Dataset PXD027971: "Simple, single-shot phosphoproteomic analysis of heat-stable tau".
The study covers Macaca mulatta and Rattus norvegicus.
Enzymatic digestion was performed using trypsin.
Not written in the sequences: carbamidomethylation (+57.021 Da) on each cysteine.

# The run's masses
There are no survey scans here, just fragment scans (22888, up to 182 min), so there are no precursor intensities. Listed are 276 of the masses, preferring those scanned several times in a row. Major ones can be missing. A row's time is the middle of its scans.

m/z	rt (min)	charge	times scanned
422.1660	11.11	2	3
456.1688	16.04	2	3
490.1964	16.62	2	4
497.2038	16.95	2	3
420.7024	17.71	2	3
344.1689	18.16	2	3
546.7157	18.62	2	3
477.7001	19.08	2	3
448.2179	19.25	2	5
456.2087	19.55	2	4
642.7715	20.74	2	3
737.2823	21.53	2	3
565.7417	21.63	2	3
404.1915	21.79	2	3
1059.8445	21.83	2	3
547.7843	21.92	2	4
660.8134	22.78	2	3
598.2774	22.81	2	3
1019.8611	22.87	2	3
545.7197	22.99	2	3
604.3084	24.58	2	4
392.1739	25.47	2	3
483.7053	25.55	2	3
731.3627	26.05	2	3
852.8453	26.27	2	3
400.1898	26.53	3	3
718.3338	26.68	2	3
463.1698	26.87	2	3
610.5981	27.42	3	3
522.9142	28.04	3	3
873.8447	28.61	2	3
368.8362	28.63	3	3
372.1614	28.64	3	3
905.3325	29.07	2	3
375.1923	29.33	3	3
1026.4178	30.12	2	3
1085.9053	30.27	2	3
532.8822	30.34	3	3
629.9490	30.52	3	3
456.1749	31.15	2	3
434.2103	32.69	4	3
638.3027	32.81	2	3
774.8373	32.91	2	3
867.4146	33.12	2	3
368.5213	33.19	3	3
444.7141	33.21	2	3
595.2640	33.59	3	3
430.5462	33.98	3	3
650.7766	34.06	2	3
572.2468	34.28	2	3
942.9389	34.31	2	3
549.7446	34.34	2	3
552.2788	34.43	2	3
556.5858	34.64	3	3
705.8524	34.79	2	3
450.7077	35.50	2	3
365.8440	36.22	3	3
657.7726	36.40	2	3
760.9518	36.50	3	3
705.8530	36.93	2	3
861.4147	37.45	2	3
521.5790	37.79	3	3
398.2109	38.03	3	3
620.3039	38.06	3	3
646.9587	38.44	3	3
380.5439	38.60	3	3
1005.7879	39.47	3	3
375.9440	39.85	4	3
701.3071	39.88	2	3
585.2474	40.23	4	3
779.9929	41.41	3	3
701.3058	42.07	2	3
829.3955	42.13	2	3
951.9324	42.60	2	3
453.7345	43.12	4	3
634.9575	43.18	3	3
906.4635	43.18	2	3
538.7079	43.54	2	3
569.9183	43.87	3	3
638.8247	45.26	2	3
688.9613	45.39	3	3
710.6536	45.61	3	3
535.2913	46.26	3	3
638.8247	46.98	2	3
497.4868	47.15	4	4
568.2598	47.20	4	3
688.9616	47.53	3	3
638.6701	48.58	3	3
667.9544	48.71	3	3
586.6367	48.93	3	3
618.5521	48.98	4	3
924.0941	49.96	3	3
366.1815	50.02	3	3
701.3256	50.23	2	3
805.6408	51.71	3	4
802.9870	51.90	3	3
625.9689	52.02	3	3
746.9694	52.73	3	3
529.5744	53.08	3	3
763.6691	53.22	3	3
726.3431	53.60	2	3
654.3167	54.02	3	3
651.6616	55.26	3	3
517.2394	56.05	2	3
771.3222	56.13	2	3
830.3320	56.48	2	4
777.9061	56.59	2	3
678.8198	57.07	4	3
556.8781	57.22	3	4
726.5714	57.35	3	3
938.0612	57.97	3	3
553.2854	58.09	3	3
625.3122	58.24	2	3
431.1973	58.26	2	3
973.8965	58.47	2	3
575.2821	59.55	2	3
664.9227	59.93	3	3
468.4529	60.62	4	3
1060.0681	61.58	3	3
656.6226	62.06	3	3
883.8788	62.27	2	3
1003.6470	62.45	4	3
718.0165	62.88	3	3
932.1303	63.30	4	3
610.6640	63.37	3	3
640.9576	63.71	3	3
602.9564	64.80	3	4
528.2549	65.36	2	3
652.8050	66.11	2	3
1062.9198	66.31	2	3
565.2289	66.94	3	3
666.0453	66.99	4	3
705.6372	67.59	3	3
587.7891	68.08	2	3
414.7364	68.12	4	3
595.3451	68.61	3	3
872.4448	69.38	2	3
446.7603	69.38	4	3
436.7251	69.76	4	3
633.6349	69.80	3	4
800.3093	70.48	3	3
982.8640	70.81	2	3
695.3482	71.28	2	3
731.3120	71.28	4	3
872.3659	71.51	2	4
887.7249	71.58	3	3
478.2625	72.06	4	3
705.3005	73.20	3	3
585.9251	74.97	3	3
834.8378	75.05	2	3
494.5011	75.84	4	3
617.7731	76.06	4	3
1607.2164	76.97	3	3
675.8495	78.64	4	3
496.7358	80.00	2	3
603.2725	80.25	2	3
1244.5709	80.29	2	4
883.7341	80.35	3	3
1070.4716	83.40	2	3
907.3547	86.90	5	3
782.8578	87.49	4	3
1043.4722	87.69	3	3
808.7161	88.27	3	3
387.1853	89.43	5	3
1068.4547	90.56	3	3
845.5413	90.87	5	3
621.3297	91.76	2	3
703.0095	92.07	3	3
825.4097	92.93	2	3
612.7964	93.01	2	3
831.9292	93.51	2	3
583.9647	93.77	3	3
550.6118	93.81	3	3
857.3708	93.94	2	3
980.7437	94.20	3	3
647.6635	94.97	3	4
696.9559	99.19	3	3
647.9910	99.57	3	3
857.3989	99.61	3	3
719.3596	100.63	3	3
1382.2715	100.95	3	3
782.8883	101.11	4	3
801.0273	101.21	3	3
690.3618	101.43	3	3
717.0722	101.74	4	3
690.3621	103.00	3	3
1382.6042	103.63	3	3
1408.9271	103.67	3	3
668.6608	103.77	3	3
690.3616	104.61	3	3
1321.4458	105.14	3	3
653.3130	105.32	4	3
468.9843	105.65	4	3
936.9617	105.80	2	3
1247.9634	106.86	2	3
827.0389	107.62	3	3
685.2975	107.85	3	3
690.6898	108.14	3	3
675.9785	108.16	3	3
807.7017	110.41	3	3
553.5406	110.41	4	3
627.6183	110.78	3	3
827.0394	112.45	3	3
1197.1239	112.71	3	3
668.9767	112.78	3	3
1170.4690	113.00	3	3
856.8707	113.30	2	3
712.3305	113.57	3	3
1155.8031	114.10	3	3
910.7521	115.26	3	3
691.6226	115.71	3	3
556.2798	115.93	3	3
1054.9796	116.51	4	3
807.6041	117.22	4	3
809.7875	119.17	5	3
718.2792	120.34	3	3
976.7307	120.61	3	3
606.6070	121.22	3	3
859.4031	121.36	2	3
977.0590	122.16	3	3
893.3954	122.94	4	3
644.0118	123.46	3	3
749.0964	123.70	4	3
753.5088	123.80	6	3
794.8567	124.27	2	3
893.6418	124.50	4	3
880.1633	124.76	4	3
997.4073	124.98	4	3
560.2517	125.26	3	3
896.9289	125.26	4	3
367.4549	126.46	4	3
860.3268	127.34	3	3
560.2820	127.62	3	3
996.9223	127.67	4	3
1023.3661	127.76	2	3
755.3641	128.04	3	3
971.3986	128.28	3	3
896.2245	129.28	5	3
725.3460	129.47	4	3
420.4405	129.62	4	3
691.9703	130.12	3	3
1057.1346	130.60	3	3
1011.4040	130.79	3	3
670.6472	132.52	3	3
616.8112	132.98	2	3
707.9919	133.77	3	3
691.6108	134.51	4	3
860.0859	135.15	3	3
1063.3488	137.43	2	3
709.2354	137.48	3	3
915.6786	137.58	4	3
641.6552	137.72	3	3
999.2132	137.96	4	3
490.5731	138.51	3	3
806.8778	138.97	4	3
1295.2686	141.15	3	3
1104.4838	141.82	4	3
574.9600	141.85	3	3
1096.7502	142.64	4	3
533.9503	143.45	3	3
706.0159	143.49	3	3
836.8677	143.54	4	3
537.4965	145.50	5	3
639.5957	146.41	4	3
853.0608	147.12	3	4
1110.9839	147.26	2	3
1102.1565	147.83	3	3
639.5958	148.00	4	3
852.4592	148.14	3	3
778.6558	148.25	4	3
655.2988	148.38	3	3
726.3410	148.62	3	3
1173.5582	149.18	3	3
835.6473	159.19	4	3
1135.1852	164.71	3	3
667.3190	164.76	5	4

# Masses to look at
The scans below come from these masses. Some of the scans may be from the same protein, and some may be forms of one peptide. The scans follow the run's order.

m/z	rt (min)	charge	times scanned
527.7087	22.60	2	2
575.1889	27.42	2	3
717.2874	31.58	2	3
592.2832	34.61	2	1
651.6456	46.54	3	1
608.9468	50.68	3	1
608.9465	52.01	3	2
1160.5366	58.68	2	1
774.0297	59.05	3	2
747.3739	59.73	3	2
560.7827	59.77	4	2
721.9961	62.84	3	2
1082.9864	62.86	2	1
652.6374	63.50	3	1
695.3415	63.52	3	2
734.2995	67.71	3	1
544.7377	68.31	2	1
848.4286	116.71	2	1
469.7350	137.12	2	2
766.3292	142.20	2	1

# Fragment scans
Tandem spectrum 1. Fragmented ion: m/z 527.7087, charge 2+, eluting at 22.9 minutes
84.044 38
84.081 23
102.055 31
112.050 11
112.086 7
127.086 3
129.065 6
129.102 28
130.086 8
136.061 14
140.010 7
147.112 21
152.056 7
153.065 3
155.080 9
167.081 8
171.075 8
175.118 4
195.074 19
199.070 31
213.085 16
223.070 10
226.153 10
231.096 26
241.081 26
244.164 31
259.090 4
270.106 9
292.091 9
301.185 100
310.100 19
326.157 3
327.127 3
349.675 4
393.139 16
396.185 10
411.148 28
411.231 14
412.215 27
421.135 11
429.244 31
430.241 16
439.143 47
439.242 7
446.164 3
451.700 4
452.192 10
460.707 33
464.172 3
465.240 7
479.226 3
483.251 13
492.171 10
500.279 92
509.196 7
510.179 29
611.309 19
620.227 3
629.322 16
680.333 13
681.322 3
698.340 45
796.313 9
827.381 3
Suggested sequence: EEAES[+79.9663]GAGPK (firm)
Source protein: Neuronal acetylcholine receptor subunit alpha-5 (Chrna5, P20420, Rattus norvegicus)
Annotation:
| m/z | ion |
|---|---|
| 84.044 | E-H2O immonium |
| 84.081 | K-NH3 immonium |
| 102.055 | a1 |
| 129.102 | y1-H2O |
| 130.086 | y1-NH3 |
| 147.112 | y1 |
| 226.153 | y2-H2O |
| 231.096 | a2 |
| 241.081 | b2-H2O |
| 244.164 | y2 |
| 259.090 | b2 |
| 301.185 | y3 |
| 349.675 | y8-H3PO4^2+ |
| 412.215 | y5-NH3 |
| 429.244 | y5 |
| 698.340 | y8-H3PO4 |
| 796.313 | y8 |
| 827.381 | y9-H3PO4 |

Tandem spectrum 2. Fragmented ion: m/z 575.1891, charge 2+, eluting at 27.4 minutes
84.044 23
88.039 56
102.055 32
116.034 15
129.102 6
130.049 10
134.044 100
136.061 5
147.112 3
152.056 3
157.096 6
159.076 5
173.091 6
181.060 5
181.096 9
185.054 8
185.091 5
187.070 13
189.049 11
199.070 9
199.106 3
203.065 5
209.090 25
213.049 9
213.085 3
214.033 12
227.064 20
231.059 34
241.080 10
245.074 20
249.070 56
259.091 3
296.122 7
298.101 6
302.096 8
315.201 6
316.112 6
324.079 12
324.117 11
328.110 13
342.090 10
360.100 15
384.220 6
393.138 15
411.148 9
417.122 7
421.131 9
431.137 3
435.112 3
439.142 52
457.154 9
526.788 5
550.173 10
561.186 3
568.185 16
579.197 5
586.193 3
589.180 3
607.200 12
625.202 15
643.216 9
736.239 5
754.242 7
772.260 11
Suggested sequence: EPDDEGEEDD (firm)
Source protein: Acidic leucine-rich nuclear phosphoprotein 32 family member (Anp32a, A0ABK0L5R2, Rattus norvegicus)
Annotation:
| m/z | ion |
|---|---|
| 84.044 | E-H2O immonium |
| 88.039 | D immonium |
| 102.055 | a1 |
| 116.034 | y1-H2O |
| 134.044 | y1 |
| 159.076 | EG-CO internal |
| 185.091 | PD-CO internal |
| 187.070 | EG internal |
| 199.106 | a2 |
| 209.090 | b2-H2O |
| 213.085 | PD internal |
| 227.064 | DE-H2O internal |
| 231.059 | y2-H2O |
| 241.080 | EE-H2O internal |
| 245.074 | DE internal |
| 249.070 | y2 |
| 259.091 | EE internal |
| 298.101 | EGE-H2O internal |
| 302.096 | DEG internal |
| 316.112 | EGE internal |
| 324.117 | b3-H2O |
| 328.110 | PDD internal |
| 360.100 | y3-H2O |
| 417.122 | DDEG internal |
| 431.137 | DEGE internal |
| 439.142 | b4-H2O |
| 457.154 | b4 |
| 568.185 | b5-H2O |
| 586.193 | b5 |
| 625.202 | b6-H2O |
| 643.216 | b6 |
| 754.242 | b7-H2O |
| 772.260 | b7 |

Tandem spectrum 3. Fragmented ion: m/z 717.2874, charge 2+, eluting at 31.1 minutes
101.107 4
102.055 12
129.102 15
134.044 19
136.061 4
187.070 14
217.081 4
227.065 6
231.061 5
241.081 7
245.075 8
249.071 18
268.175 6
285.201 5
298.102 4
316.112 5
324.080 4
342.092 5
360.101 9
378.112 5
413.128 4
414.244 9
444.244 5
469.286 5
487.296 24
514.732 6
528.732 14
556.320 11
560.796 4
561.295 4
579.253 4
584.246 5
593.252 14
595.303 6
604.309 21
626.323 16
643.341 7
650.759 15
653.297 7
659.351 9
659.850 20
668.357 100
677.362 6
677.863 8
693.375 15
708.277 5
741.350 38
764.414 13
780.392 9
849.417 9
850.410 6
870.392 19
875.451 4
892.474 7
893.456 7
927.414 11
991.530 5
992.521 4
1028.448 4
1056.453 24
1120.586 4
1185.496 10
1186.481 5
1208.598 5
Against scan 2, this peptide measures about 284.20 Da heavier. Shared peaks include scan 2's y1 and y2. Moved by the same mass: scan 2's b4 to 741.350 (b6 here), b5 to 870.392 (b7 here), b6 to 927.414 (b8 here), b7 to 1056.453 (b9 here).
Suggested sequence: KREPDDEGEEDD (firm)
Source protein: Acidic leucine-rich nuclear phosphoprotein 32 family member (Anp32a, A0ABK0L5R2, Rattus norvegicus)
Annotation:
| m/z | ion |
|---|---|
| 101.107 | a1 |
| 102.055 | E immonium |
| 134.044 | y1 |
| 231.061 | y2-H2O |
| 249.071 | y2 |
| 268.175 | b2-NH3 |
| 285.201 | b2 |
| 298.102 | EGE-H2O internal |
| 316.112 | EGE internal |
| 360.101 | y3-H2O |
| 378.112 | y3 |
| 414.244 | b3 |
| 528.732 | b9^2+ |
| 584.246 | b10-H2O^2+ |
| 593.252 | b10^2+ |
| 626.323 | b5 |
| 650.759 | b11^2+ |
| 708.277 | precursor-H2O^2+ |
| 741.350 | b6 |
| 870.392 | b7 |
| 927.414 | b8 |
| 1056.453 | b9 |
| 1185.496 | b10 |

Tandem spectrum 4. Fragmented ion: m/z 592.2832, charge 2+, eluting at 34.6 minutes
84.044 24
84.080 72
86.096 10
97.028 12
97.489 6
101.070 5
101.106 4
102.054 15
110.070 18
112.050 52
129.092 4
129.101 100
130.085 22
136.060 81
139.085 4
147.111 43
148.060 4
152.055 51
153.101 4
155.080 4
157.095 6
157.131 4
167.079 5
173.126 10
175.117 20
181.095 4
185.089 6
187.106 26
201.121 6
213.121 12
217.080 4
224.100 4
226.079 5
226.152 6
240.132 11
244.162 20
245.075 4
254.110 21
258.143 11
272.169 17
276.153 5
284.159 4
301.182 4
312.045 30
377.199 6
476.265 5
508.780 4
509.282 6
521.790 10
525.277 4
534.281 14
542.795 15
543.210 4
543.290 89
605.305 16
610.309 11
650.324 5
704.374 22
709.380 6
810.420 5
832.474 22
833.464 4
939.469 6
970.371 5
Suggested sequence: S[+79.9663]PSKVEVTEK (firm)
Source protein: C2 domain-containing protein 2-like (C2CD2L, F6TXG0, Macaca mulatta)
Annotation:
| m/z | ion |
|---|---|
| 84.044 | E-H2O immonium |
| 84.080 | K-NH3 immonium |
| 101.106 | K immonium |
| 102.054 | E immonium |
| 129.101 | y1-H2O |
| 130.085 | y1-NH3 |
| 147.111 | y1 |
| 167.079 | b2-H3PO4 |
| 254.110 | b3-H3PO4 |
| 258.143 | y2-H2O |
| 276.153 | y2 |
| 377.199 | y3 |
| 476.265 | y4 |
| 508.780 | y9^2+ |
| 543.290 | precursor-H3PO4^2+ |
| 605.305 | y5 |
| 610.309 | b6-H3PO4 |
| 704.374 | y6 |
| 709.380 | b7-H3PO4 |
| 810.420 | b8-H3PO4 |
| 832.474 | y7 |
| 939.469 | b9-H3PO4 |

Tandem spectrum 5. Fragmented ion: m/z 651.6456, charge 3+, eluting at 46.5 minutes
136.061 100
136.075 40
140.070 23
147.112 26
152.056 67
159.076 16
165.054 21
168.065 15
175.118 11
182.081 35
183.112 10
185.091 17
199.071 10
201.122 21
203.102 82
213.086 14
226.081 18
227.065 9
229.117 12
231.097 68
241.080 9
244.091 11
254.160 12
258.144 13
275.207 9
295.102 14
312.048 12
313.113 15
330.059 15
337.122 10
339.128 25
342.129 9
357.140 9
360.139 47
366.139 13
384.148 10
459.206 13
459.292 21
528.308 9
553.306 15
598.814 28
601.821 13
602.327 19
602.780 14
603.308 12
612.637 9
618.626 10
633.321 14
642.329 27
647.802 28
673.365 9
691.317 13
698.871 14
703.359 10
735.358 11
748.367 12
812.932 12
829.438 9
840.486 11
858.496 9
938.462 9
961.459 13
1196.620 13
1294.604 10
Suggested sequence: TEEVLSPDGSPSKS[+79.9663]PSKK (good) or TEEVLSPDGS[+79.9663]PSKSPSKK (speculative)
Source protein: Gamma-adducin (Add3, Q62847, Rattus norvegicus)
Annotation, assuming the first:
| m/z | ion |
|---|---|
| 147.112 | y1 |
| 203.102 | a2 |
| 213.086 | b2-H2O |
| 231.097 | b2 |
| 275.207 | y2 |
| 342.129 | b3-H2O |
| 357.140 | SPDG internal |
| 360.139 | b3 |
| 459.206 | b4 |
| 459.292 | y4 |
| 528.308 | y5-H3PO4 |
| 598.814 | y12-H3PO4^2+ |
| 642.329 | y13-H3PO4^2+ |
| 647.802 | y12^2+ |
| 691.317 | y13^2+ |
| 698.871 | y14-H3PO4^2+ |
| 812.932 | y16-H3PO4^2+ |
| 840.486 | y8-H3PO4 |
| 938.462 | y8 |
| 1196.620 | y12-H3PO4 |
| 1294.604 | y12 |

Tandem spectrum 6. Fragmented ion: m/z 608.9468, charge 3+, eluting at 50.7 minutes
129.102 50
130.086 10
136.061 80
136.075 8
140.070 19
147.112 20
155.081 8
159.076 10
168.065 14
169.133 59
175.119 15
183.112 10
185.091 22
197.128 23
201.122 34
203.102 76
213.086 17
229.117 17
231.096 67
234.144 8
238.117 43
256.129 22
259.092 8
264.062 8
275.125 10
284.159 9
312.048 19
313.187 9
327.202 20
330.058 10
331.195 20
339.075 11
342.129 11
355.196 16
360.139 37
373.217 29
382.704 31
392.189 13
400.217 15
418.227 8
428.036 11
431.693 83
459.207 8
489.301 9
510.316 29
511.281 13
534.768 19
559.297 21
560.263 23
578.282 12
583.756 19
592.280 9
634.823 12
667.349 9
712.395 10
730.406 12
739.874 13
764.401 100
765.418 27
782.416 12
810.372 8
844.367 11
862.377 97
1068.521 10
Relative to scan 5, the neutral mass is about 128.10 Da lighter. Shared peaks include scan 5's b2, b3, b4 and y1. Shifted by that mass, divided by the ion's charge: scan 5's y4 to 331.195 (y3 here), y12^2+ to 583.756 (y11^2+ here).
Suggested sequence: TEEVLSPDGS[+79.9663]PSKSPSK (fair) or TEEVLSPDGSPS[+79.9663]KSPSK (speculative) or TEEVLSPDGSPSKS[+79.9663]PSK (speculative)
Source protein: Gamma-adducin (Add3, Q62847, Rattus norvegicus)
Annotation, assuming the first:
| m/z | ion |
|---|---|
| 129.102 | y1-H2O |
| 130.086 | y1-NH3 |
| 147.112 | y1 |
| 203.102 | a2 |
| 213.086 | b2-H2O |
| 231.096 | b2 |
| 234.144 | y2 |
| 313.187 | y3-H2O |
| 331.195 | y3 |
| 342.129 | b3-H2O |
| 360.139 | b3 |
| 400.217 | y4-H2O |
| 418.227 | y4 |
| 459.207 | b4 |
| 534.768 | y11-H3PO4^2+ |
| 578.282 | y12-H3PO4^2+ |
| 583.756 | y11^2+ |
| 634.823 | y13-H3PO4^2+ |
| 712.395 | y7-H2O |
| 730.406 | y7 |
| 1068.521 | y11-H3PO4 |

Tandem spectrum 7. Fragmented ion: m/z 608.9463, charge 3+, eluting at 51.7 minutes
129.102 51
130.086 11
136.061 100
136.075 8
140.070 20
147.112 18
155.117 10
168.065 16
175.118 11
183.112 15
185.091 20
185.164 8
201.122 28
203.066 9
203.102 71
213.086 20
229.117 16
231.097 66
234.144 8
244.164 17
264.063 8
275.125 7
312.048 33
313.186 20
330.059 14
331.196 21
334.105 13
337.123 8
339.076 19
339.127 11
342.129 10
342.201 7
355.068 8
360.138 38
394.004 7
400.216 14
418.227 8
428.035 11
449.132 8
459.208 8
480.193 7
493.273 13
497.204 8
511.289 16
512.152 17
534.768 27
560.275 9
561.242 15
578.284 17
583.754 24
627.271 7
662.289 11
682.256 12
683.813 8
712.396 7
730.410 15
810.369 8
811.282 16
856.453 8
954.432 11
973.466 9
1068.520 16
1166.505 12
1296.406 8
Relative to scan 5, this peptide measures about 128.10 Da lighter. Recurring here: scan 5's b2, b3, b4 and y1. Moved by the same mass, divided by the ion's charge: that scan's y4 to 331.196 (y3 here), y12 to 1166.505 (y11 here), y12^2+ to 583.754 (y11^2+ here), y13^2+ to 627.271 (y12^2+ here).
Suggested sequence: TEEVLSPDGS[+79.9663]PSKSPSK (fair) or TEEVLSPDGSPSKS[+79.9663]PSK (speculative) or TEEVLSPDGSPS[+79.9663]KSPSK (speculative)
Source protein: Gamma-adducin (Add3, Q62847, Rattus norvegicus)
Annotation, assuming the first:
| m/z | ion |
|---|---|
| 129.102 | y1-H2O |
| 130.086 | y1-NH3 |
| 147.112 | y1 |
| 183.112 | LS-H2O internal |
| 185.091 | SP internal |
| 201.122 | LS internal |
| 203.102 | a2 |
| 213.086 | b2-H2O |
| 229.117 | EV internal |
| 231.097 | b2 |
| 234.144 | y2 |
| 313.186 | y3-H2O |
| 331.196 | y3 |
| 342.129 | b3-H2O |
| 342.201 | EVL internal |
| 360.138 | b3 |
| 400.216 | y4-H2O |
| 418.227 | y4 |
| 459.208 | b4 |
| 534.768 | y11-H3PO4^2+ |
| 578.284 | y12-H3PO4^2+ |
| 583.754 | y11^2+ |
| 627.271 | y12^2+ |
| 683.813 | y13^2+ |
| 712.396 | y7-H2O |
| 730.410 | y7 |
| 856.453 | y9-H3PO4 |
| 954.432 | y9 |
| 1068.520 | y11-H3PO4 |
| 1166.505 | y11 |

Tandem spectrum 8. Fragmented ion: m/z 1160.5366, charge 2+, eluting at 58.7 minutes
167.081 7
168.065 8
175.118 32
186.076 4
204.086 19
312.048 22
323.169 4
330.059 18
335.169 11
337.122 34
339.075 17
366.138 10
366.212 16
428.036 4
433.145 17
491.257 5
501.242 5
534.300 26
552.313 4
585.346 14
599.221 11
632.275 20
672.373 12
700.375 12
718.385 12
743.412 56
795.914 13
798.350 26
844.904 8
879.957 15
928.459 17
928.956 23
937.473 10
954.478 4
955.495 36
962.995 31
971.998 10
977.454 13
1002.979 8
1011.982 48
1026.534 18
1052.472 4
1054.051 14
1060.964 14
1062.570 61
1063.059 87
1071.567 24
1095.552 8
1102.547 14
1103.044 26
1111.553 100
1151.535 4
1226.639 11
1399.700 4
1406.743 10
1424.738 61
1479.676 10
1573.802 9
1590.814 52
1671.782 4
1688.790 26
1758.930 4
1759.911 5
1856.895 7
Suggested sequence: AKPS[+79.9663]PAPS[+79.9663]PTISAPDASGPQKR (good)
Source protein: Peroxisomal biogenesis factor 19 (Pex19, Q9QYU1, Rattus norvegicus)
Annotation:
| m/z | ion |
|---|---|
| 175.118 | y1 |
| 366.212 | b4-H3PO4 |
| 433.145 | PS[+79.9663]PA internal |
| 534.300 | b6-H3PO4 |
| 585.346 | y5 |
| 632.275 | b6 |
| 672.373 | y6 |
| 743.412 | y7 |
| 795.914 | y16-H3PO4^2+ |
| 798.350 | b8-H3PO4 |
| 844.904 | y16^2+ |
| 879.957 | y18-H3PO4^2+ |
| 928.956 | y18^2+ |
| 937.473 | y9-H2O |
| 955.495 | y9 |
| 1011.982 | y20-H3PO4^2+ |
| 1026.534 | y10 |
| 1052.472 | y20-NH3^2+ |
| 1060.964 | y20^2+ |
| 1095.552 | y11-H2O |
| 1111.553 | precursor-H3PO4^2+ |
| 1151.535 | precursor-H2O^2+ |
| 1226.639 | y12 |
| 1406.743 | y14-H2O |
| 1424.738 | y14 |
| 1479.676 | b15-H3PO4 |
| 1590.814 | y16-H3PO4 |
| 1671.782 | y16-NH3 |
| 1688.790 | y16 |
| 1758.930 | y18-H3PO4 |
| 1856.895 | y18 |

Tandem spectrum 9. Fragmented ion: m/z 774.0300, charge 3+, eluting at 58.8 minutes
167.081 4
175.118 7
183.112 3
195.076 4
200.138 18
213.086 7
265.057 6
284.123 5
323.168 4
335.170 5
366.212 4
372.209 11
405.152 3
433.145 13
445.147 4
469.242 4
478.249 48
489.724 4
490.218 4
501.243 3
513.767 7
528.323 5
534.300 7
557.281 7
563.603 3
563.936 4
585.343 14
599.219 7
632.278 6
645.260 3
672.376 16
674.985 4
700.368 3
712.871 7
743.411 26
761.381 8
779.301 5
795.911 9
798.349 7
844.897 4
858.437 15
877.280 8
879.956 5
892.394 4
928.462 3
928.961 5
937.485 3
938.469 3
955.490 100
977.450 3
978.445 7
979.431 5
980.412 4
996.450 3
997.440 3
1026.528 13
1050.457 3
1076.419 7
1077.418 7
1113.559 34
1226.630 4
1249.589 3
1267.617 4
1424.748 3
Same neutral mass as scan 8, in a different charge state and at about the same time. The peaks in common include scan 8's y1, y5, y6, y7, y9, y10, y14 and y16^2+.
Suggested sequence: AKPS[+79.9663]PAPS[+79.9663]PTISAPDASGPQKR (firm)
Source protein: Peroxisomal biogenesis factor 19 (Pex19, Q9QYU1, Rattus norvegicus)
Annotation:
| m/z | ion |
|---|---|
| 175.118 | y1 |
| 183.112 | b2-NH3 |
| 200.138 | b2 |
| 213.086 | PD internal |
| 265.057 | PS[+79.9663] internal |
| 284.123 | APD internal |
| 366.212 | b4-H3PO4 |
| 372.209 | y7^2+ |
| 433.145 | PS[+79.9663]PA internal |
| 469.242 | y9-H2O^2+ |
| 478.249 | y9^2+ |
| 513.767 | y10^2+ |
| 528.323 | y4 |
| 534.300 | b6-H3PO4 |
| 557.281 | y11^2+ |
| 585.343 | y5 |
| 632.278 | b6 |
| 672.376 | y6 |
| 712.871 | y14^2+ |
| 743.411 | y7 |
| 795.911 | y16-H3PO4^2+ |
| 798.349 | b8-H3PO4 |
| 844.897 | y16^2+ |
| 858.437 | y8 |
| 879.956 | y18-H3PO4^2+ |
| 937.485 | y9-H2O |
| 938.469 | y9-NH3 |
| 955.490 | y9 |
| 996.450 | b10-H3PO4 |
| 1026.528 | y10 |
| 1076.419 | b10-H2O |
| 1077.418 | b10-H2O isotope |
| 1113.559 | y11 |
| 1424.748 | y14 |

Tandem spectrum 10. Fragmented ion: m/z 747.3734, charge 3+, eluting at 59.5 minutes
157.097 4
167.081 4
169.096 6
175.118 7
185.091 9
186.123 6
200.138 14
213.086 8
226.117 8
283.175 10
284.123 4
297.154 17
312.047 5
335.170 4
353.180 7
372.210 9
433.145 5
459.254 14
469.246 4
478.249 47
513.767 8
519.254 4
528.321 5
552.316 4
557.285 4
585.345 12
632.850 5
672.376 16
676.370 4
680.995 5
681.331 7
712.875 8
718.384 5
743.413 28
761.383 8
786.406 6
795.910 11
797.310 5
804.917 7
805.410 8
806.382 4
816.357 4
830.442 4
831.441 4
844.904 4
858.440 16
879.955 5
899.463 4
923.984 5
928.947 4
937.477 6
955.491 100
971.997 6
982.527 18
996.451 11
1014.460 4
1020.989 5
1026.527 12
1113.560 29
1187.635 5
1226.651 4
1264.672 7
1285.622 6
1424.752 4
Compared with scan 8, this peptide measures about 79.96 Da lighter. Shared peaks include that scan's y6, y7, y9, y10, y12, y14, y16^2+ and y18^2+. Moved by the same mass, divided by the ion's charge: that scan's b6 to 552.316, y20^2+ to 1020.989.
Suggested sequence: AKPSPAPS[+79.9663]PTISAPDASGPQKR (firm)
Source protein: Peroxisomal biogenesis factor 19 (Pex19, Q9QYU1, Rattus norvegicus)
Annotation:
| m/z | ion |
|---|---|
| 157.097 | PS-CO internal |
| 167.081 | PS-H2O internal |
| 169.096 | PA internal |
| 175.118 | y1 |
| 185.091 | PS internal |
| 200.138 | b2 |
| 213.086 | PD internal |
| 226.117 | PQ internal |
| 284.123 | APD internal |
| 353.180 | PSPA internal |
| 372.210 | y7^2+ |
| 433.145 | PAPS[+79.9663] internal |
| 469.246 | y9-H2O^2+ |
| 478.249 | y9^2+ |
| 513.767 | y10^2+ |
| 528.321 | y4 |
| 552.316 | b6 |
| 557.285 | y11^2+ |
| 585.345 | y5 |
| 672.376 | y6 |
| 680.995 | y20^3+ |
| 681.331 | y20^3+ isotope |
| 712.875 | y14^2+ |
| 718.384 | b8-H3PO4 |
| 743.413 | y7 |
| 795.910 | y16-H3PO4^2+ |
| 816.357 | b8 |
| 844.904 | y16^2+ |
| 858.440 | y8 |
| 879.955 | y18-H3PO4^2+ |
| 928.947 | y18^2+ |
| 937.477 | y9-H2O |
| 955.491 | y9 |
| 971.997 | y20-H3PO4^2+ |
| 996.451 | b10-H2O |
| 1014.460 | b10 |
| 1020.989 | y20^2+ |
| 1026.527 | y10 |
| 1113.560 | y11 |
| 1187.635 | b13-H3PO4 |
| 1226.651 | y12 |
| 1285.622 | b13 |
| 1424.752 | y14 |

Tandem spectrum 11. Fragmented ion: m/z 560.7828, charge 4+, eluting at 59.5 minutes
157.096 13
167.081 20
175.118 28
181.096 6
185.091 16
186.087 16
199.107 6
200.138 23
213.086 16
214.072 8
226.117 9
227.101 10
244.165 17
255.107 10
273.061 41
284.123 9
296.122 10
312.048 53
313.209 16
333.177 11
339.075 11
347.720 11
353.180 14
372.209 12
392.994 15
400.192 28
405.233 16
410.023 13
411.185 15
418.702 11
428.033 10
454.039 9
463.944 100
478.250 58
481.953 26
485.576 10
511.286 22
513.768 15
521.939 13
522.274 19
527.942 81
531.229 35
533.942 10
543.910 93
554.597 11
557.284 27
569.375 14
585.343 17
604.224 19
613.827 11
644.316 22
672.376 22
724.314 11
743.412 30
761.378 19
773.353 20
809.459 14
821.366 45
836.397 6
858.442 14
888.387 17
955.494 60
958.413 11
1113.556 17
The same neutral mass as scan 10, in a different charge state and at about the same time. Recurring here: scan 10's y7, y7^2+, y8, y9, y9^2+, y10^2+, y11 and y11^2+.
Suggested sequence: AKPSPAPS[+79.9663]PTISAPDASGPQKR (tentative) or AKPS[+79.9663]PAPSPTISAPDASGPQKR (speculative)
Source protein: Peroxisomal biogenesis factor 19 (Pex19, Q9QYU1, Rattus norvegicus)
Annotation, assuming the first:
| m/z | ion |
|---|---|
| 175.118 | y1 |
| 200.138 | b2 |
| 284.123 | APD internal |
| 353.180 | PSPA internal |
| 372.209 | y7^2+ |
| 478.250 | y9^2+ |
| 513.768 | y10^2+ |
| 557.284 | y11^2+ |
| 585.343 | y5 |
| 613.827 | y12^2+ |
| 672.376 | y6 |
| 743.412 | y7 |
| 836.397 | y16-NH3^2+ |
| 858.442 | y8 |
| 955.494 | y9 |
| 1113.556 | y11 |

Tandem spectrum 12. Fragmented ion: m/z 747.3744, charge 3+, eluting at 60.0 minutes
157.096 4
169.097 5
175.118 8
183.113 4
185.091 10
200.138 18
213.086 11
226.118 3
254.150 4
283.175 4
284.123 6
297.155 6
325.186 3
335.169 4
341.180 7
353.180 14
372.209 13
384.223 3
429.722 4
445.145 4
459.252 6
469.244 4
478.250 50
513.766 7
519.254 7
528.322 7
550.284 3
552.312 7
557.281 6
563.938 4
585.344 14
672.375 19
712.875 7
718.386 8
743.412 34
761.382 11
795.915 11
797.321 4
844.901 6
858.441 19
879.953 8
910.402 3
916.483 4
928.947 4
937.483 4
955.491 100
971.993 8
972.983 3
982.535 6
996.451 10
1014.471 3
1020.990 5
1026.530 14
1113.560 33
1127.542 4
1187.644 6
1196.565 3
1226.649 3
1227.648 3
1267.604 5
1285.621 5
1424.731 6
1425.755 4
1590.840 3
Same precursor as scan 10. Recurring here: that scan's y11, y11^2+, y12, y14, y14^2+, y16^2+, y18^2+ and y20^2+.
Suggested sequence: AKPSPAPS[+79.9663]PTISAPDASGPQKR (firm)
Source protein: Peroxisomal biogenesis factor 19 (Pex19, Q9QYU1, Rattus norvegicus)
Annotation:
| m/z | ion |
|---|---|
| 157.096 | PS-CO internal |
| 169.097 | PA internal |
| 175.118 | y1 |
| 183.113 | b2-NH3 |
| 185.091 | PS internal |
| 200.138 | b2 |
| 213.086 | PD internal |
| 226.118 | PQ internal |
| 284.123 | APD internal |
| 325.186 | b7^2+ |
| 353.180 | PSPA internal |
| 372.209 | y7^2+ |
| 384.223 | b4 |
| 429.722 | y8^2+ |
| 469.244 | y9-H2O^2+ |
| 478.250 | y9^2+ |
| 513.766 | y10^2+ |
| 528.322 | y4 |
| 552.312 | b6 |
| 557.281 | y11^2+ |
| 585.344 | y5 |
| 672.375 | y6 |
| 712.875 | y14^2+ |
| 718.386 | b8-H3PO4 |
| 743.412 | y7 |
| 795.915 | y16-H3PO4^2+ |
| 844.901 | y16^2+ |
| 858.441 | y8 |
| 879.953 | y18-H3PO4^2+ |
| 916.483 | b10-H3PO4 |
| 928.947 | y18^2+ |
| 937.483 | y9-H2O |
| 955.491 | y9 |
| 971.993 | y20-H3PO4^2+ |
| 996.451 | b10-H2O |
| 1014.471 | b10 |
| 1020.990 | y20^2+ |
| 1026.530 | y10 |
| 1113.560 | y11 |
| 1127.542 | b11 |
| 1187.644 | b13-H3PO4 |
| 1196.565 | b12-H2O |
| 1226.649 | y12 |
| 1227.648 | y12 isotope |
| 1267.604 | b13-H2O |
| 1285.621 | b13 |
| 1424.731 | y14 |

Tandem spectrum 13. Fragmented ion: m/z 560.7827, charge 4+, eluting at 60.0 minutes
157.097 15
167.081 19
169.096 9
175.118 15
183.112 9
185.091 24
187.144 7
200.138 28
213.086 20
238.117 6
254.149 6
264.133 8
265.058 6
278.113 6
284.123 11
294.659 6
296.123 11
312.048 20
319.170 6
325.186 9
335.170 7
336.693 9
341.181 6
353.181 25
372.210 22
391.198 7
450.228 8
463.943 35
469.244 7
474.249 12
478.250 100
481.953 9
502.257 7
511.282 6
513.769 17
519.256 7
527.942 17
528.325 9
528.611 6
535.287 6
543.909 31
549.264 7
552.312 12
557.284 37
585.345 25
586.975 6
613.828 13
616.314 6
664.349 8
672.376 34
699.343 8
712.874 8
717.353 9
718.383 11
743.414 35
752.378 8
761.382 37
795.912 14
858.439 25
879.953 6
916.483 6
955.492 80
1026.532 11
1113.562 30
The same neutral mass as scan 12, at another charge and at about the same time. Shared peaks include that scan's y8, y9, y9^2+, y10, y10^2+, y11, y11^2+ and y14^2+.
Suggested sequence: AKPSPAPS[+79.9663]PTISAPDASGPQKR (firm)
Source protein: Peroxisomal biogenesis factor 19 (Pex19, Q9QYU1, Rattus norvegicus)
Annotation:
| m/z | ion |
|---|---|
| 157.097 | PS-CO internal |
| 167.081 | PS-H2O internal |
| 169.096 | PA internal |
| 175.118 | y1 |
| 183.112 | b2-NH3 |
| 185.091 | PS internal |
| 200.138 | b2 |
| 213.086 | PD internal |
| 265.058 | PS[+79.9663] internal |
| 284.123 | APD internal |
| 319.170 | y9^3+ |
| 325.186 | b7^2+ |
| 336.693 | y6^2+ |
| 353.181 | PSPA internal |
| 372.210 | y7^2+ |
| 469.244 | y9-H2O^2+ |
| 478.250 | y9^2+ |
| 513.769 | y10^2+ |
| 528.325 | y4 |
| 535.287 | b6-NH3 |
| 552.312 | b6 |
| 557.284 | y11^2+ |
| 585.345 | y5 |
| 613.828 | y12^2+ |
| 664.349 | y13^2+ |
| 672.376 | y6 |
| 712.874 | y14^2+ |
| 718.383 | b8-H3PO4 |
| 743.414 | y7 |
| 795.912 | y16-H3PO4^2+ |
| 858.439 | y8 |
| 879.953 | y18-H3PO4^2+ |
| 916.483 | b10-H3PO4 |
| 955.492 | y9 |
| 1026.532 | y10 |
| 1113.562 | y11 |

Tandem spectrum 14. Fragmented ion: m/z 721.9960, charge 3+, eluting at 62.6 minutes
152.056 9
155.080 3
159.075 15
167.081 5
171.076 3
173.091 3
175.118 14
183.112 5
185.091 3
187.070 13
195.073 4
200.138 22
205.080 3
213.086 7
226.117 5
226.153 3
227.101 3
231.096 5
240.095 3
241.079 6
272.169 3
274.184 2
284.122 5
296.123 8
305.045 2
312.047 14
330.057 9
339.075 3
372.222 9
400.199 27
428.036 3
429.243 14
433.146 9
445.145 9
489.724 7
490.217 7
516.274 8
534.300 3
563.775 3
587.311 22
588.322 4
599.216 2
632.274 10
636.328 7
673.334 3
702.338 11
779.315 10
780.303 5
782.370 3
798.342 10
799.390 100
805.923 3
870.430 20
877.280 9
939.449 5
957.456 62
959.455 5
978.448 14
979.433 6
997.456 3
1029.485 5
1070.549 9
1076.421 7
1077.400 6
Relative to scan 8, the neutral mass is about 156.09 Da lighter. The peaks in common include scan 8's b6. Shifted by that mass: scan 8's y5 to 429.243 (y4 here), y6 to 516.274 (y5 here), y7 to 587.311 (y6 here), y9 to 799.390 (y8 here), y10 to 870.430 (y9 here).
Suggested sequence: AKPS[+79.9663]PAPS[+79.9663]PTISAPDASGPQK (firm)
Source protein: Peroxisomal biogenesis factor 19 (Pex19, Q9QYU1, Rattus norvegicus)
Annotation:
| m/z | ion |
|---|---|
| 155.080 | GP internal |
| 159.075 | SA internal |
| 183.112 | b2-NH3 |
| 185.091 | PD-CO internal |
| 187.070 | DA internal |
| 200.138 | b2 |
| 213.086 | PD internal |
| 226.117 | PQ internal |
| 226.153 | KP internal |
| 284.122 | APD internal |
| 372.222 | y3 |
| 400.199 | y8^2+ |
| 429.243 | y4 |
| 433.146 | PS[+79.9663]PA internal |
| 516.274 | y5 |
| 534.300 | b6-H3PO4 |
| 587.311 | y6 |
| 632.274 | b6 |
| 702.338 | y7 |
| 782.370 | y8-NH3 |
| 798.342 | b8-H3PO4 |
| 799.390 | y8 |
| 870.430 | y9 |
| 939.449 | y10-H2O |
| 957.456 | y10 |
| 1070.549 | y11 |
| 1076.421 | b10-H2O |
| 1077.400 | b10-NH3 |

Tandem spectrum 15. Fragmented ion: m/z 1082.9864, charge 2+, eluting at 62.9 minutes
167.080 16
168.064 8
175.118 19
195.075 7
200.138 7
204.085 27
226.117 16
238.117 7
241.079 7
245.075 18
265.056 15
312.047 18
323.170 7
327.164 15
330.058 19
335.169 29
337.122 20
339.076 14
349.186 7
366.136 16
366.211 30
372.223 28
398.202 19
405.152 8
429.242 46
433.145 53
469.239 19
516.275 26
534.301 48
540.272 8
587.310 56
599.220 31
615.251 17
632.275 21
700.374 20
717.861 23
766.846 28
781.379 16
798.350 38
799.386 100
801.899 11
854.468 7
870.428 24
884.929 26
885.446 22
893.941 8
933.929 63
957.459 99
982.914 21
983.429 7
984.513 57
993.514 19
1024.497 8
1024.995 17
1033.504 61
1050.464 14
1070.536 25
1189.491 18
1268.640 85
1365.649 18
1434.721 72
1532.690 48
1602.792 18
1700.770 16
Suggested sequence: AKPS[+79.9663]PAPS[+79.9663]PTISAPDASGPQK via the M+1 peak (firm)
Source protein: Peroxisomal biogenesis factor 19 (Pex19, Q9QYU1, Rattus norvegicus)
Annotation:
| m/z | ion |
|---|---|
| 200.138 | b2 |
| 226.117 | PQ internal |
| 265.056 | PS[+79.9663] internal |
| 366.211 | b4-H3PO4 |
| 372.223 | y3 |
| 429.242 | y4 |
| 433.145 | PS[+79.9663]PA internal |
| 516.275 | y5 |
| 534.301 | b6-H3PO4 |
| 587.310 | y6 |
| 615.251 | b6-NH3 |
| 632.275 | b6 |
| 717.861 | y15-H3PO4^2+ |
| 766.846 | y15^2+ |
| 781.379 | y8-H2O |
| 798.350 | b8-H3PO4 |
| 799.386 | y8 |
| 801.899 | y17-H3PO4^2+ |
| 870.428 | y9 |
| 933.929 | y19-H3PO4^2+ |
| 957.459 | y10 |
| 982.914 | y19^2+ |
| 1033.504 | precursor-H3PO4^2+ |
| 1070.536 | y11 |
| 1189.491 | b11-H2O |
| 1268.640 | y13 |
| 1434.721 | y15-H3PO4 |
| 1532.690 | y15 |
| 1602.792 | y17-H3PO4 |
| 1700.770 | y17 |

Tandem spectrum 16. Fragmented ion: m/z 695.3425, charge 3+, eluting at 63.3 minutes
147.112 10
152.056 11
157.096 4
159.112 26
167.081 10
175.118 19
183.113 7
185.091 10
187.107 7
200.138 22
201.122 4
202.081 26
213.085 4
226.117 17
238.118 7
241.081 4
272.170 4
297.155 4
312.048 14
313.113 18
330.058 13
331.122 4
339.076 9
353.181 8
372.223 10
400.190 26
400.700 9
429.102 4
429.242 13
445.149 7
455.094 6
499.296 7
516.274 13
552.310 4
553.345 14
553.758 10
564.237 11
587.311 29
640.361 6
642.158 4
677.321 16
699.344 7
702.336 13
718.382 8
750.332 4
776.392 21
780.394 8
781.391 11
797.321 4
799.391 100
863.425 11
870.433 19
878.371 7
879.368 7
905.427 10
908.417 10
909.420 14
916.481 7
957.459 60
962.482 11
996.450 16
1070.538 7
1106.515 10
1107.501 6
Compared with scan 14, this peptide measures about 79.96 Da lighter. Shared peaks include that scan's y4, y5, y6, y7, y8, y9, y10 and y11. Shifted by that mass: that scan's b6 to 552.310.
Suggested sequence: AKPSPAPS[+79.9663]PTISAPDASGPQK (firm)
Source protein: Peroxisomal biogenesis factor 19 (Pex19, Q9QYU1, Rattus norvegicus)
Annotation:
| m/z | ion |
|---|---|
| 147.112 | y1 |
| 157.096 | PS-CO internal |
| 167.081 | PS-H2O internal |
| 183.113 | b2-NH3 |
| 185.091 | PS internal |
| 200.138 | b2 |
| 201.122 | IS internal |
| 213.085 | PD internal |
| 226.117 | PQ internal |
| 331.122 | DASG internal |
| 353.181 | PSPA internal |
| 372.223 | y3 |
| 429.242 | y4 |
| 516.274 | y5 |
| 552.310 | b6 |
| 587.311 | y6 |
| 702.336 | y7 |
| 718.382 | b8-H3PO4 |
| 799.391 | y8 |
| 870.433 | y9 |
| 905.427 | b19^2+ |
| 916.481 | b10-H3PO4 |
| 957.459 | y10 |
| 996.450 | b10-H2O |
| 1070.538 | y11 |

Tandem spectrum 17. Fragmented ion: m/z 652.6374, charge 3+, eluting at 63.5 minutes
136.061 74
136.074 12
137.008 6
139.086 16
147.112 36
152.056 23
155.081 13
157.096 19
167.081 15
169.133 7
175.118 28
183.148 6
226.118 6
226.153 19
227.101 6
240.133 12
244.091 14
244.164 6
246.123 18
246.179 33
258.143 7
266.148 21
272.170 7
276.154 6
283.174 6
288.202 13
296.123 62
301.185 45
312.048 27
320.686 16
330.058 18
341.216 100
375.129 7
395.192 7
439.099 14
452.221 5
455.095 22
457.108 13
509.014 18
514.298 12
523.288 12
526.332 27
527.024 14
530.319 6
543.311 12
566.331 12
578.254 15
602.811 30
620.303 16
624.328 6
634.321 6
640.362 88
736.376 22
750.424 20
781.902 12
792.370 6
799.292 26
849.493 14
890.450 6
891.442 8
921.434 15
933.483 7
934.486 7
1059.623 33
Suggested sequence: S[+79.9663]PEMDQEPIVSHPKPGK (firm)
Source protein: Elongin-A (Eloa, Q63187, Rattus norvegicus)
Annotation:
| m/z | ion |
|---|---|
| 147.112 | y1 |
| 167.081 | b2-H3PO4 |
| 283.174 | y3-H2O |
| 296.123 | b3-H3PO4 |
| 301.185 | y3 |
| 375.129 | MDQ internal |
| 526.332 | y5 |
| 530.319 | y10^2+ |
| 750.424 | y7 |
| 781.902 | y14^2+ |
| 799.292 | b7-H3PO4 |
| 849.493 | y8 |
| 1059.623 | y10 |

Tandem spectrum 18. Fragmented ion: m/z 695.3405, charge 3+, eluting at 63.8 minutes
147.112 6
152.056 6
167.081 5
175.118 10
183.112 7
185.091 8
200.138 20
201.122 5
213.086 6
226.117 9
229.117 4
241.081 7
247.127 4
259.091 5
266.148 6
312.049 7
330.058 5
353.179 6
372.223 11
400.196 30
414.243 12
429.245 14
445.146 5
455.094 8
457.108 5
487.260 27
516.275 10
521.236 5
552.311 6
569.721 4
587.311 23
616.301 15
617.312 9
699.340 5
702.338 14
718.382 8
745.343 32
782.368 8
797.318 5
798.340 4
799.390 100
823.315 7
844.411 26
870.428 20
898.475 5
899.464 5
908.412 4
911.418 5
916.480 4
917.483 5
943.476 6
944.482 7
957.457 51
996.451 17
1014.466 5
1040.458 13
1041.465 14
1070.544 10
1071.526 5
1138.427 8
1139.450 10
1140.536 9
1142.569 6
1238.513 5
Same precursor as scan 16. The peaks in common include scan 16's y4, y5, y6, y7, y8, y9, y10 and y11.
Suggested sequence: AKPSPAPS[+79.9663]PTISAPDASGPQK (good)
Source protein: Peroxisomal biogenesis factor 19 (Pex19, Q9QYU1, Rattus norvegicus)
Annotation:
| m/z | ion |
|---|---|
| 147.112 | y1 |
| 167.081 | PS-H2O internal |
| 183.112 | b2-NH3 |
| 185.091 | PS internal |
| 200.138 | b2 |
| 201.122 | IS internal |
| 213.086 | PD internal |
| 226.117 | PQ internal |
| 266.148 | PAP internal |
| 353.179 | PSPA internal |
| 372.223 | y3 |
| 400.196 | y8^2+ |
| 429.245 | y4 |
| 516.275 | y5 |
| 552.311 | b6 |
| 587.311 | y6 |
| 702.338 | y7 |
| 718.382 | b8-H3PO4 |
| 782.368 | y8-NH3 |
| 799.390 | y8 |
| 870.428 | y9 |
| 916.480 | b10-H3PO4 |
| 917.483 | b10-H3PO4 isotope |
| 957.457 | y10 |
| 996.451 | b10-H2O |
| 1014.466 | b10 |
| 1070.544 | y11 |

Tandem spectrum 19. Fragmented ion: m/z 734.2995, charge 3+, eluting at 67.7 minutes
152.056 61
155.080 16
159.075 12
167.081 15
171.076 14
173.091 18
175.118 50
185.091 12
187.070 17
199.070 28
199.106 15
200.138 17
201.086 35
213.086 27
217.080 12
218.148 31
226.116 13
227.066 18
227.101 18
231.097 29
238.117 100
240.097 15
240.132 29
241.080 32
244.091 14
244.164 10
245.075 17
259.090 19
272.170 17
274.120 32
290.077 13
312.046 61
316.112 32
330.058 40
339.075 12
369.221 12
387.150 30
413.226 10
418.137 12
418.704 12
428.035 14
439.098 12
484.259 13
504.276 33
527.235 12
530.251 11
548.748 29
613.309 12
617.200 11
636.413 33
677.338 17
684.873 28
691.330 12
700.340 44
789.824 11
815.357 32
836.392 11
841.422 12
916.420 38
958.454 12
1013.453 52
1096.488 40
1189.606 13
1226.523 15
Suggested sequence: ICEQFEAET[+79.9663]PTDSEATHR (firm)
Source protein: Peroxisomal biogenesis factor 19 (Pex19, Q9QYU1, Rattus norvegicus)
Annotation:
| m/z | ion |
|---|---|
| 175.118 | y1 |
| 274.120 | b2 |
| 413.226 | y3 |
| 418.137 | CEQ internal |
| 484.259 | y4 |
| 548.748 | y10-H3PO4^2+ |
| 613.309 | y5 |
| 700.340 | y6 |
| 815.357 | y7 |
| 916.420 | y8 |
| 1013.453 | y9 |
| 1096.488 | y10-H3PO4 |

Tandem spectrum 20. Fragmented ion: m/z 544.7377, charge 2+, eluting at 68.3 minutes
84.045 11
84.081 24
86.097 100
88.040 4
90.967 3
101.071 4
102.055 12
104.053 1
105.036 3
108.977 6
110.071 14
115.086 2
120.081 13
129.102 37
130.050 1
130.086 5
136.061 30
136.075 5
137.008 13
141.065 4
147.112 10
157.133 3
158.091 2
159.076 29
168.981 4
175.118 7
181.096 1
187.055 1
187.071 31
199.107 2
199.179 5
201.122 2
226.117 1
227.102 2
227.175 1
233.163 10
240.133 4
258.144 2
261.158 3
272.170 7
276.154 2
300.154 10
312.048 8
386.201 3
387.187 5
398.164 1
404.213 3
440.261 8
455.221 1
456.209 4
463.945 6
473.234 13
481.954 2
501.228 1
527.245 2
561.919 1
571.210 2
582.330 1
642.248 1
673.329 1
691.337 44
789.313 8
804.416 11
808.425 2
Suggested sequence: DALFAS[+79.9663]QEK (firm)
Source protein: Peroxisomal biogenesis factor 19 (Pex19, Q9QYU1, Rattus norvegicus)
Annotation:
| m/z | ion |
|---|---|
| 84.045 | E-H2O immonium |
| 84.081 | K-NH3 immonium |
| 86.097 | L/I immonium |
| 88.040 | a1 |
| 101.071 | Q immonium |
| 102.055 | E immonium |
| 120.081 | F immonium |
| 129.102 | y1-H2O |
| 130.086 | y1-NH3 |
| 147.112 | y1 |
| 159.076 | a2 |
| 187.071 | b2 |
| 233.163 | LF-CO internal |
| 258.144 | y2-H2O |
| 261.158 | LF internal |
| 276.154 | y2 |
| 300.154 | b3 |
| 386.201 | y3-H2O |
| 387.187 | y3-NH3 |
| 404.213 | y3 |
| 473.234 | y4-H3PO4 |
| 571.210 | y4 |
| 642.248 | y5 |
| 691.337 | y6-H3PO4 |
| 789.313 | y6 |
| 804.416 | y7-H3PO4 |

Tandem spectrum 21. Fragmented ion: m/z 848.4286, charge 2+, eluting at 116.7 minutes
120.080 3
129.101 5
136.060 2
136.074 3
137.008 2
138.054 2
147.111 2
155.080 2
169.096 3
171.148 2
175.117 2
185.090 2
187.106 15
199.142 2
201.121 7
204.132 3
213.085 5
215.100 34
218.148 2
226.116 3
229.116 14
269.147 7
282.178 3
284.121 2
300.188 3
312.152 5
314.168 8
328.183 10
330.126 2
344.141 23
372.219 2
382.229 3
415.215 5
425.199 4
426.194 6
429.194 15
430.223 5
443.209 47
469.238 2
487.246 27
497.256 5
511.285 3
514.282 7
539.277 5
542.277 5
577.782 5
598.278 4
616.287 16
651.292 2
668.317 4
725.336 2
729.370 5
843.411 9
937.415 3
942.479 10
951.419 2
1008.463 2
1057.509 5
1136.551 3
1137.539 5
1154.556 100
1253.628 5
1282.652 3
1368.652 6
Suggested sequence: no reliable match

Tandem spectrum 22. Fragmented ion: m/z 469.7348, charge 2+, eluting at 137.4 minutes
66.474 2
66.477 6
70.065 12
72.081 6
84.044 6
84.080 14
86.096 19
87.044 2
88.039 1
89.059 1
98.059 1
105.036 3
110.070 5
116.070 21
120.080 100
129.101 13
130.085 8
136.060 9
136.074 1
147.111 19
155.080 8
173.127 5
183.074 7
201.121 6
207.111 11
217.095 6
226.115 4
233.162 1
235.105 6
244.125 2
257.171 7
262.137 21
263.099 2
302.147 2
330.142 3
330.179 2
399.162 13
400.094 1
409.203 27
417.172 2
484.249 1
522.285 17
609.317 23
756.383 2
Suggested sequence: [-17.0265]-QAFEYGIK (good)
Source protein: Proprotein convertase subtilisin/kexin type 6 (Pcsk6, Q63415, Rattus norvegicus)
Annotation:
| m/z | ion |
|---|---|
| 84.044 | a1 |
| 84.080 | K-NH3 immonium |
| 86.096 | L/I immonium |
| 120.080 | F immonium |
| 129.101 | y1-H2O |
| 130.085 | y1-NH3 |
| 136.074 | Y immonium |
| 147.111 | y1 |
| 155.080 | a2 |
| 183.074 | b2 |
| 302.147 | a3 |
| 330.142 | b3 |
| 609.317 | y5 |
| 756.383 | y6 |

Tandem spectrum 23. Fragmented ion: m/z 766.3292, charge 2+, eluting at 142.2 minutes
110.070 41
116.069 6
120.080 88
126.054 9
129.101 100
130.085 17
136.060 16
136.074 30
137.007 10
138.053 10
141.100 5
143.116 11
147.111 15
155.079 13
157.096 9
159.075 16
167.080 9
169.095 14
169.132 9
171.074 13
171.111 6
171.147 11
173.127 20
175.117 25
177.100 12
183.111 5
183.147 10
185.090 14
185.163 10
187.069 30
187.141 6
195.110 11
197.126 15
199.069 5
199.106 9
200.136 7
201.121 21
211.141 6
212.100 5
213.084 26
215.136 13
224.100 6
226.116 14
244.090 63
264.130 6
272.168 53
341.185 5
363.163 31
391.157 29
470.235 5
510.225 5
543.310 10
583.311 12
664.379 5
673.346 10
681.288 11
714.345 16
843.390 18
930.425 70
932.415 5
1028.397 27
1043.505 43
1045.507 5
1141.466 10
Suggested sequence: DAGFISEMLES[+79.9663]PR (firm)
Source protein: Serine/threonine-protein kinase LMTK2 (Lmtk2, D3ZBH5, Rattus norvegicus)
Annotation:
| m/z | ion |
|---|---|
| 120.080 | F immonium |
| 159.075 | a2 |
| 173.127 | IS-CO internal |
| 175.117 | y1 |
| 183.111 | IS-H2O internal |
| 187.069 | b2 |
| 201.121 | IS internal |
| 244.090 | b3 |
| 272.168 | y2 |
| 363.163 | a4 |
| 391.157 | b4 |
| 470.235 | y4-H3PO4 |
| 583.311 | y5-H3PO4 |
| 681.288 | y5 |
| 714.345 | y6-H3PO4 |
| 843.390 | y7-H3PO4 |
| 930.425 | y8-H3PO4 |
| 1028.397 | y8 |
| 1043.505 | y9-H3PO4 |

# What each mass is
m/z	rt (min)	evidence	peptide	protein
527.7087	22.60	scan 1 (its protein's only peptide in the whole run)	EEAES[+79.9663]GAGPK	Chrna5 (rests on one peptide)
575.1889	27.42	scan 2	EPDDEGEEDD	Anp32a
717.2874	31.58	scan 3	KREPDDEGEEDD	Anp32a
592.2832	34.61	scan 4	S[+79.9663]PSKVEVTEK	C2CD2L
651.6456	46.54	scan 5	TEEVLSPDGSPSKS[+79.9663]PSKK (site uncertain)	Add3
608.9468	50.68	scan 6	TEEVLSPDGS[+79.9663]PSKSPSK (site uncertain)	Add3
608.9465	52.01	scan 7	TEEVLSPDGS[+79.9663]PSKSPSK (site uncertain)	Add3
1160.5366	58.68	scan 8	AKPS[+79.9663]PAPS[+79.9663]PTISAPDASGPQKR	Pex19
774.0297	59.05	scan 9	AKPS[+79.9663]PAPS[+79.9663]PTISAPDASGPQKR	Pex19
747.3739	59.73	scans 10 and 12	AKPSPAPS[+79.9663]PTISAPDASGPQKR	Pex19
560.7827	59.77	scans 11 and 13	AKPSPAPS[+79.9663]PTISAPDASGPQKR	Pex19
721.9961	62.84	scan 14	AKPS[+79.9663]PAPS[+79.9663]PTISAPDASGPQK	Pex19
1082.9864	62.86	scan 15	AKPS[+79.9663]PAPS[+79.9663]PTISAPDASGPQK via the M+1 peak	Pex19
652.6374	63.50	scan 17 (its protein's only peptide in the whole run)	S[+79.9663]PEMDQEPIVSHPKPGK	Eloa (rests on one peptide)
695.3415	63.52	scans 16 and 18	AKPSPAPS[+79.9663]PTISAPDASGPQK	Pex19
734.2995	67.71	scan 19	ICEQFEAET[+79.9663]PTDSEATHR	Pex19
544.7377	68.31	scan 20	DALFAS[+79.9663]QEK	Pex19
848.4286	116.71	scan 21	unknown	-
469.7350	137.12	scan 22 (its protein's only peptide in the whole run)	[-17.0265]-QAFEYGIK	Pcsk6 (rests on one peptide)
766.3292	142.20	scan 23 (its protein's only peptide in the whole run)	DAGFISEMLES[+79.9663]PR	Lmtk2 (rests on one peptide)

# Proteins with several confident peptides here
- Scans 2 and 3: 2 peptides of Acidic leucine-rich nuclear phosphoprotein 32 family member (Anp32a, A0ABK0L5R2, Rattus norvegicus). These scans cover residues 291-302 of its 302 residues.
- Scans 5, 6 and 7: 2 peptides of Gamma-adducin (Add3, Q62847, Rattus norvegicus). These scans cover residues 667-684 of its 705 residues.
- Scans 8, 9, 10, 11, 12, 13, 14, 15, 16, 18, 19 and 20: 4 peptides of Peroxisomal biogenesis factor 19 (Pex19, Q9QYU1, Rattus norvegicus). These scans cover residues 32-53, 61-69 and 228-245 of its 299 residues.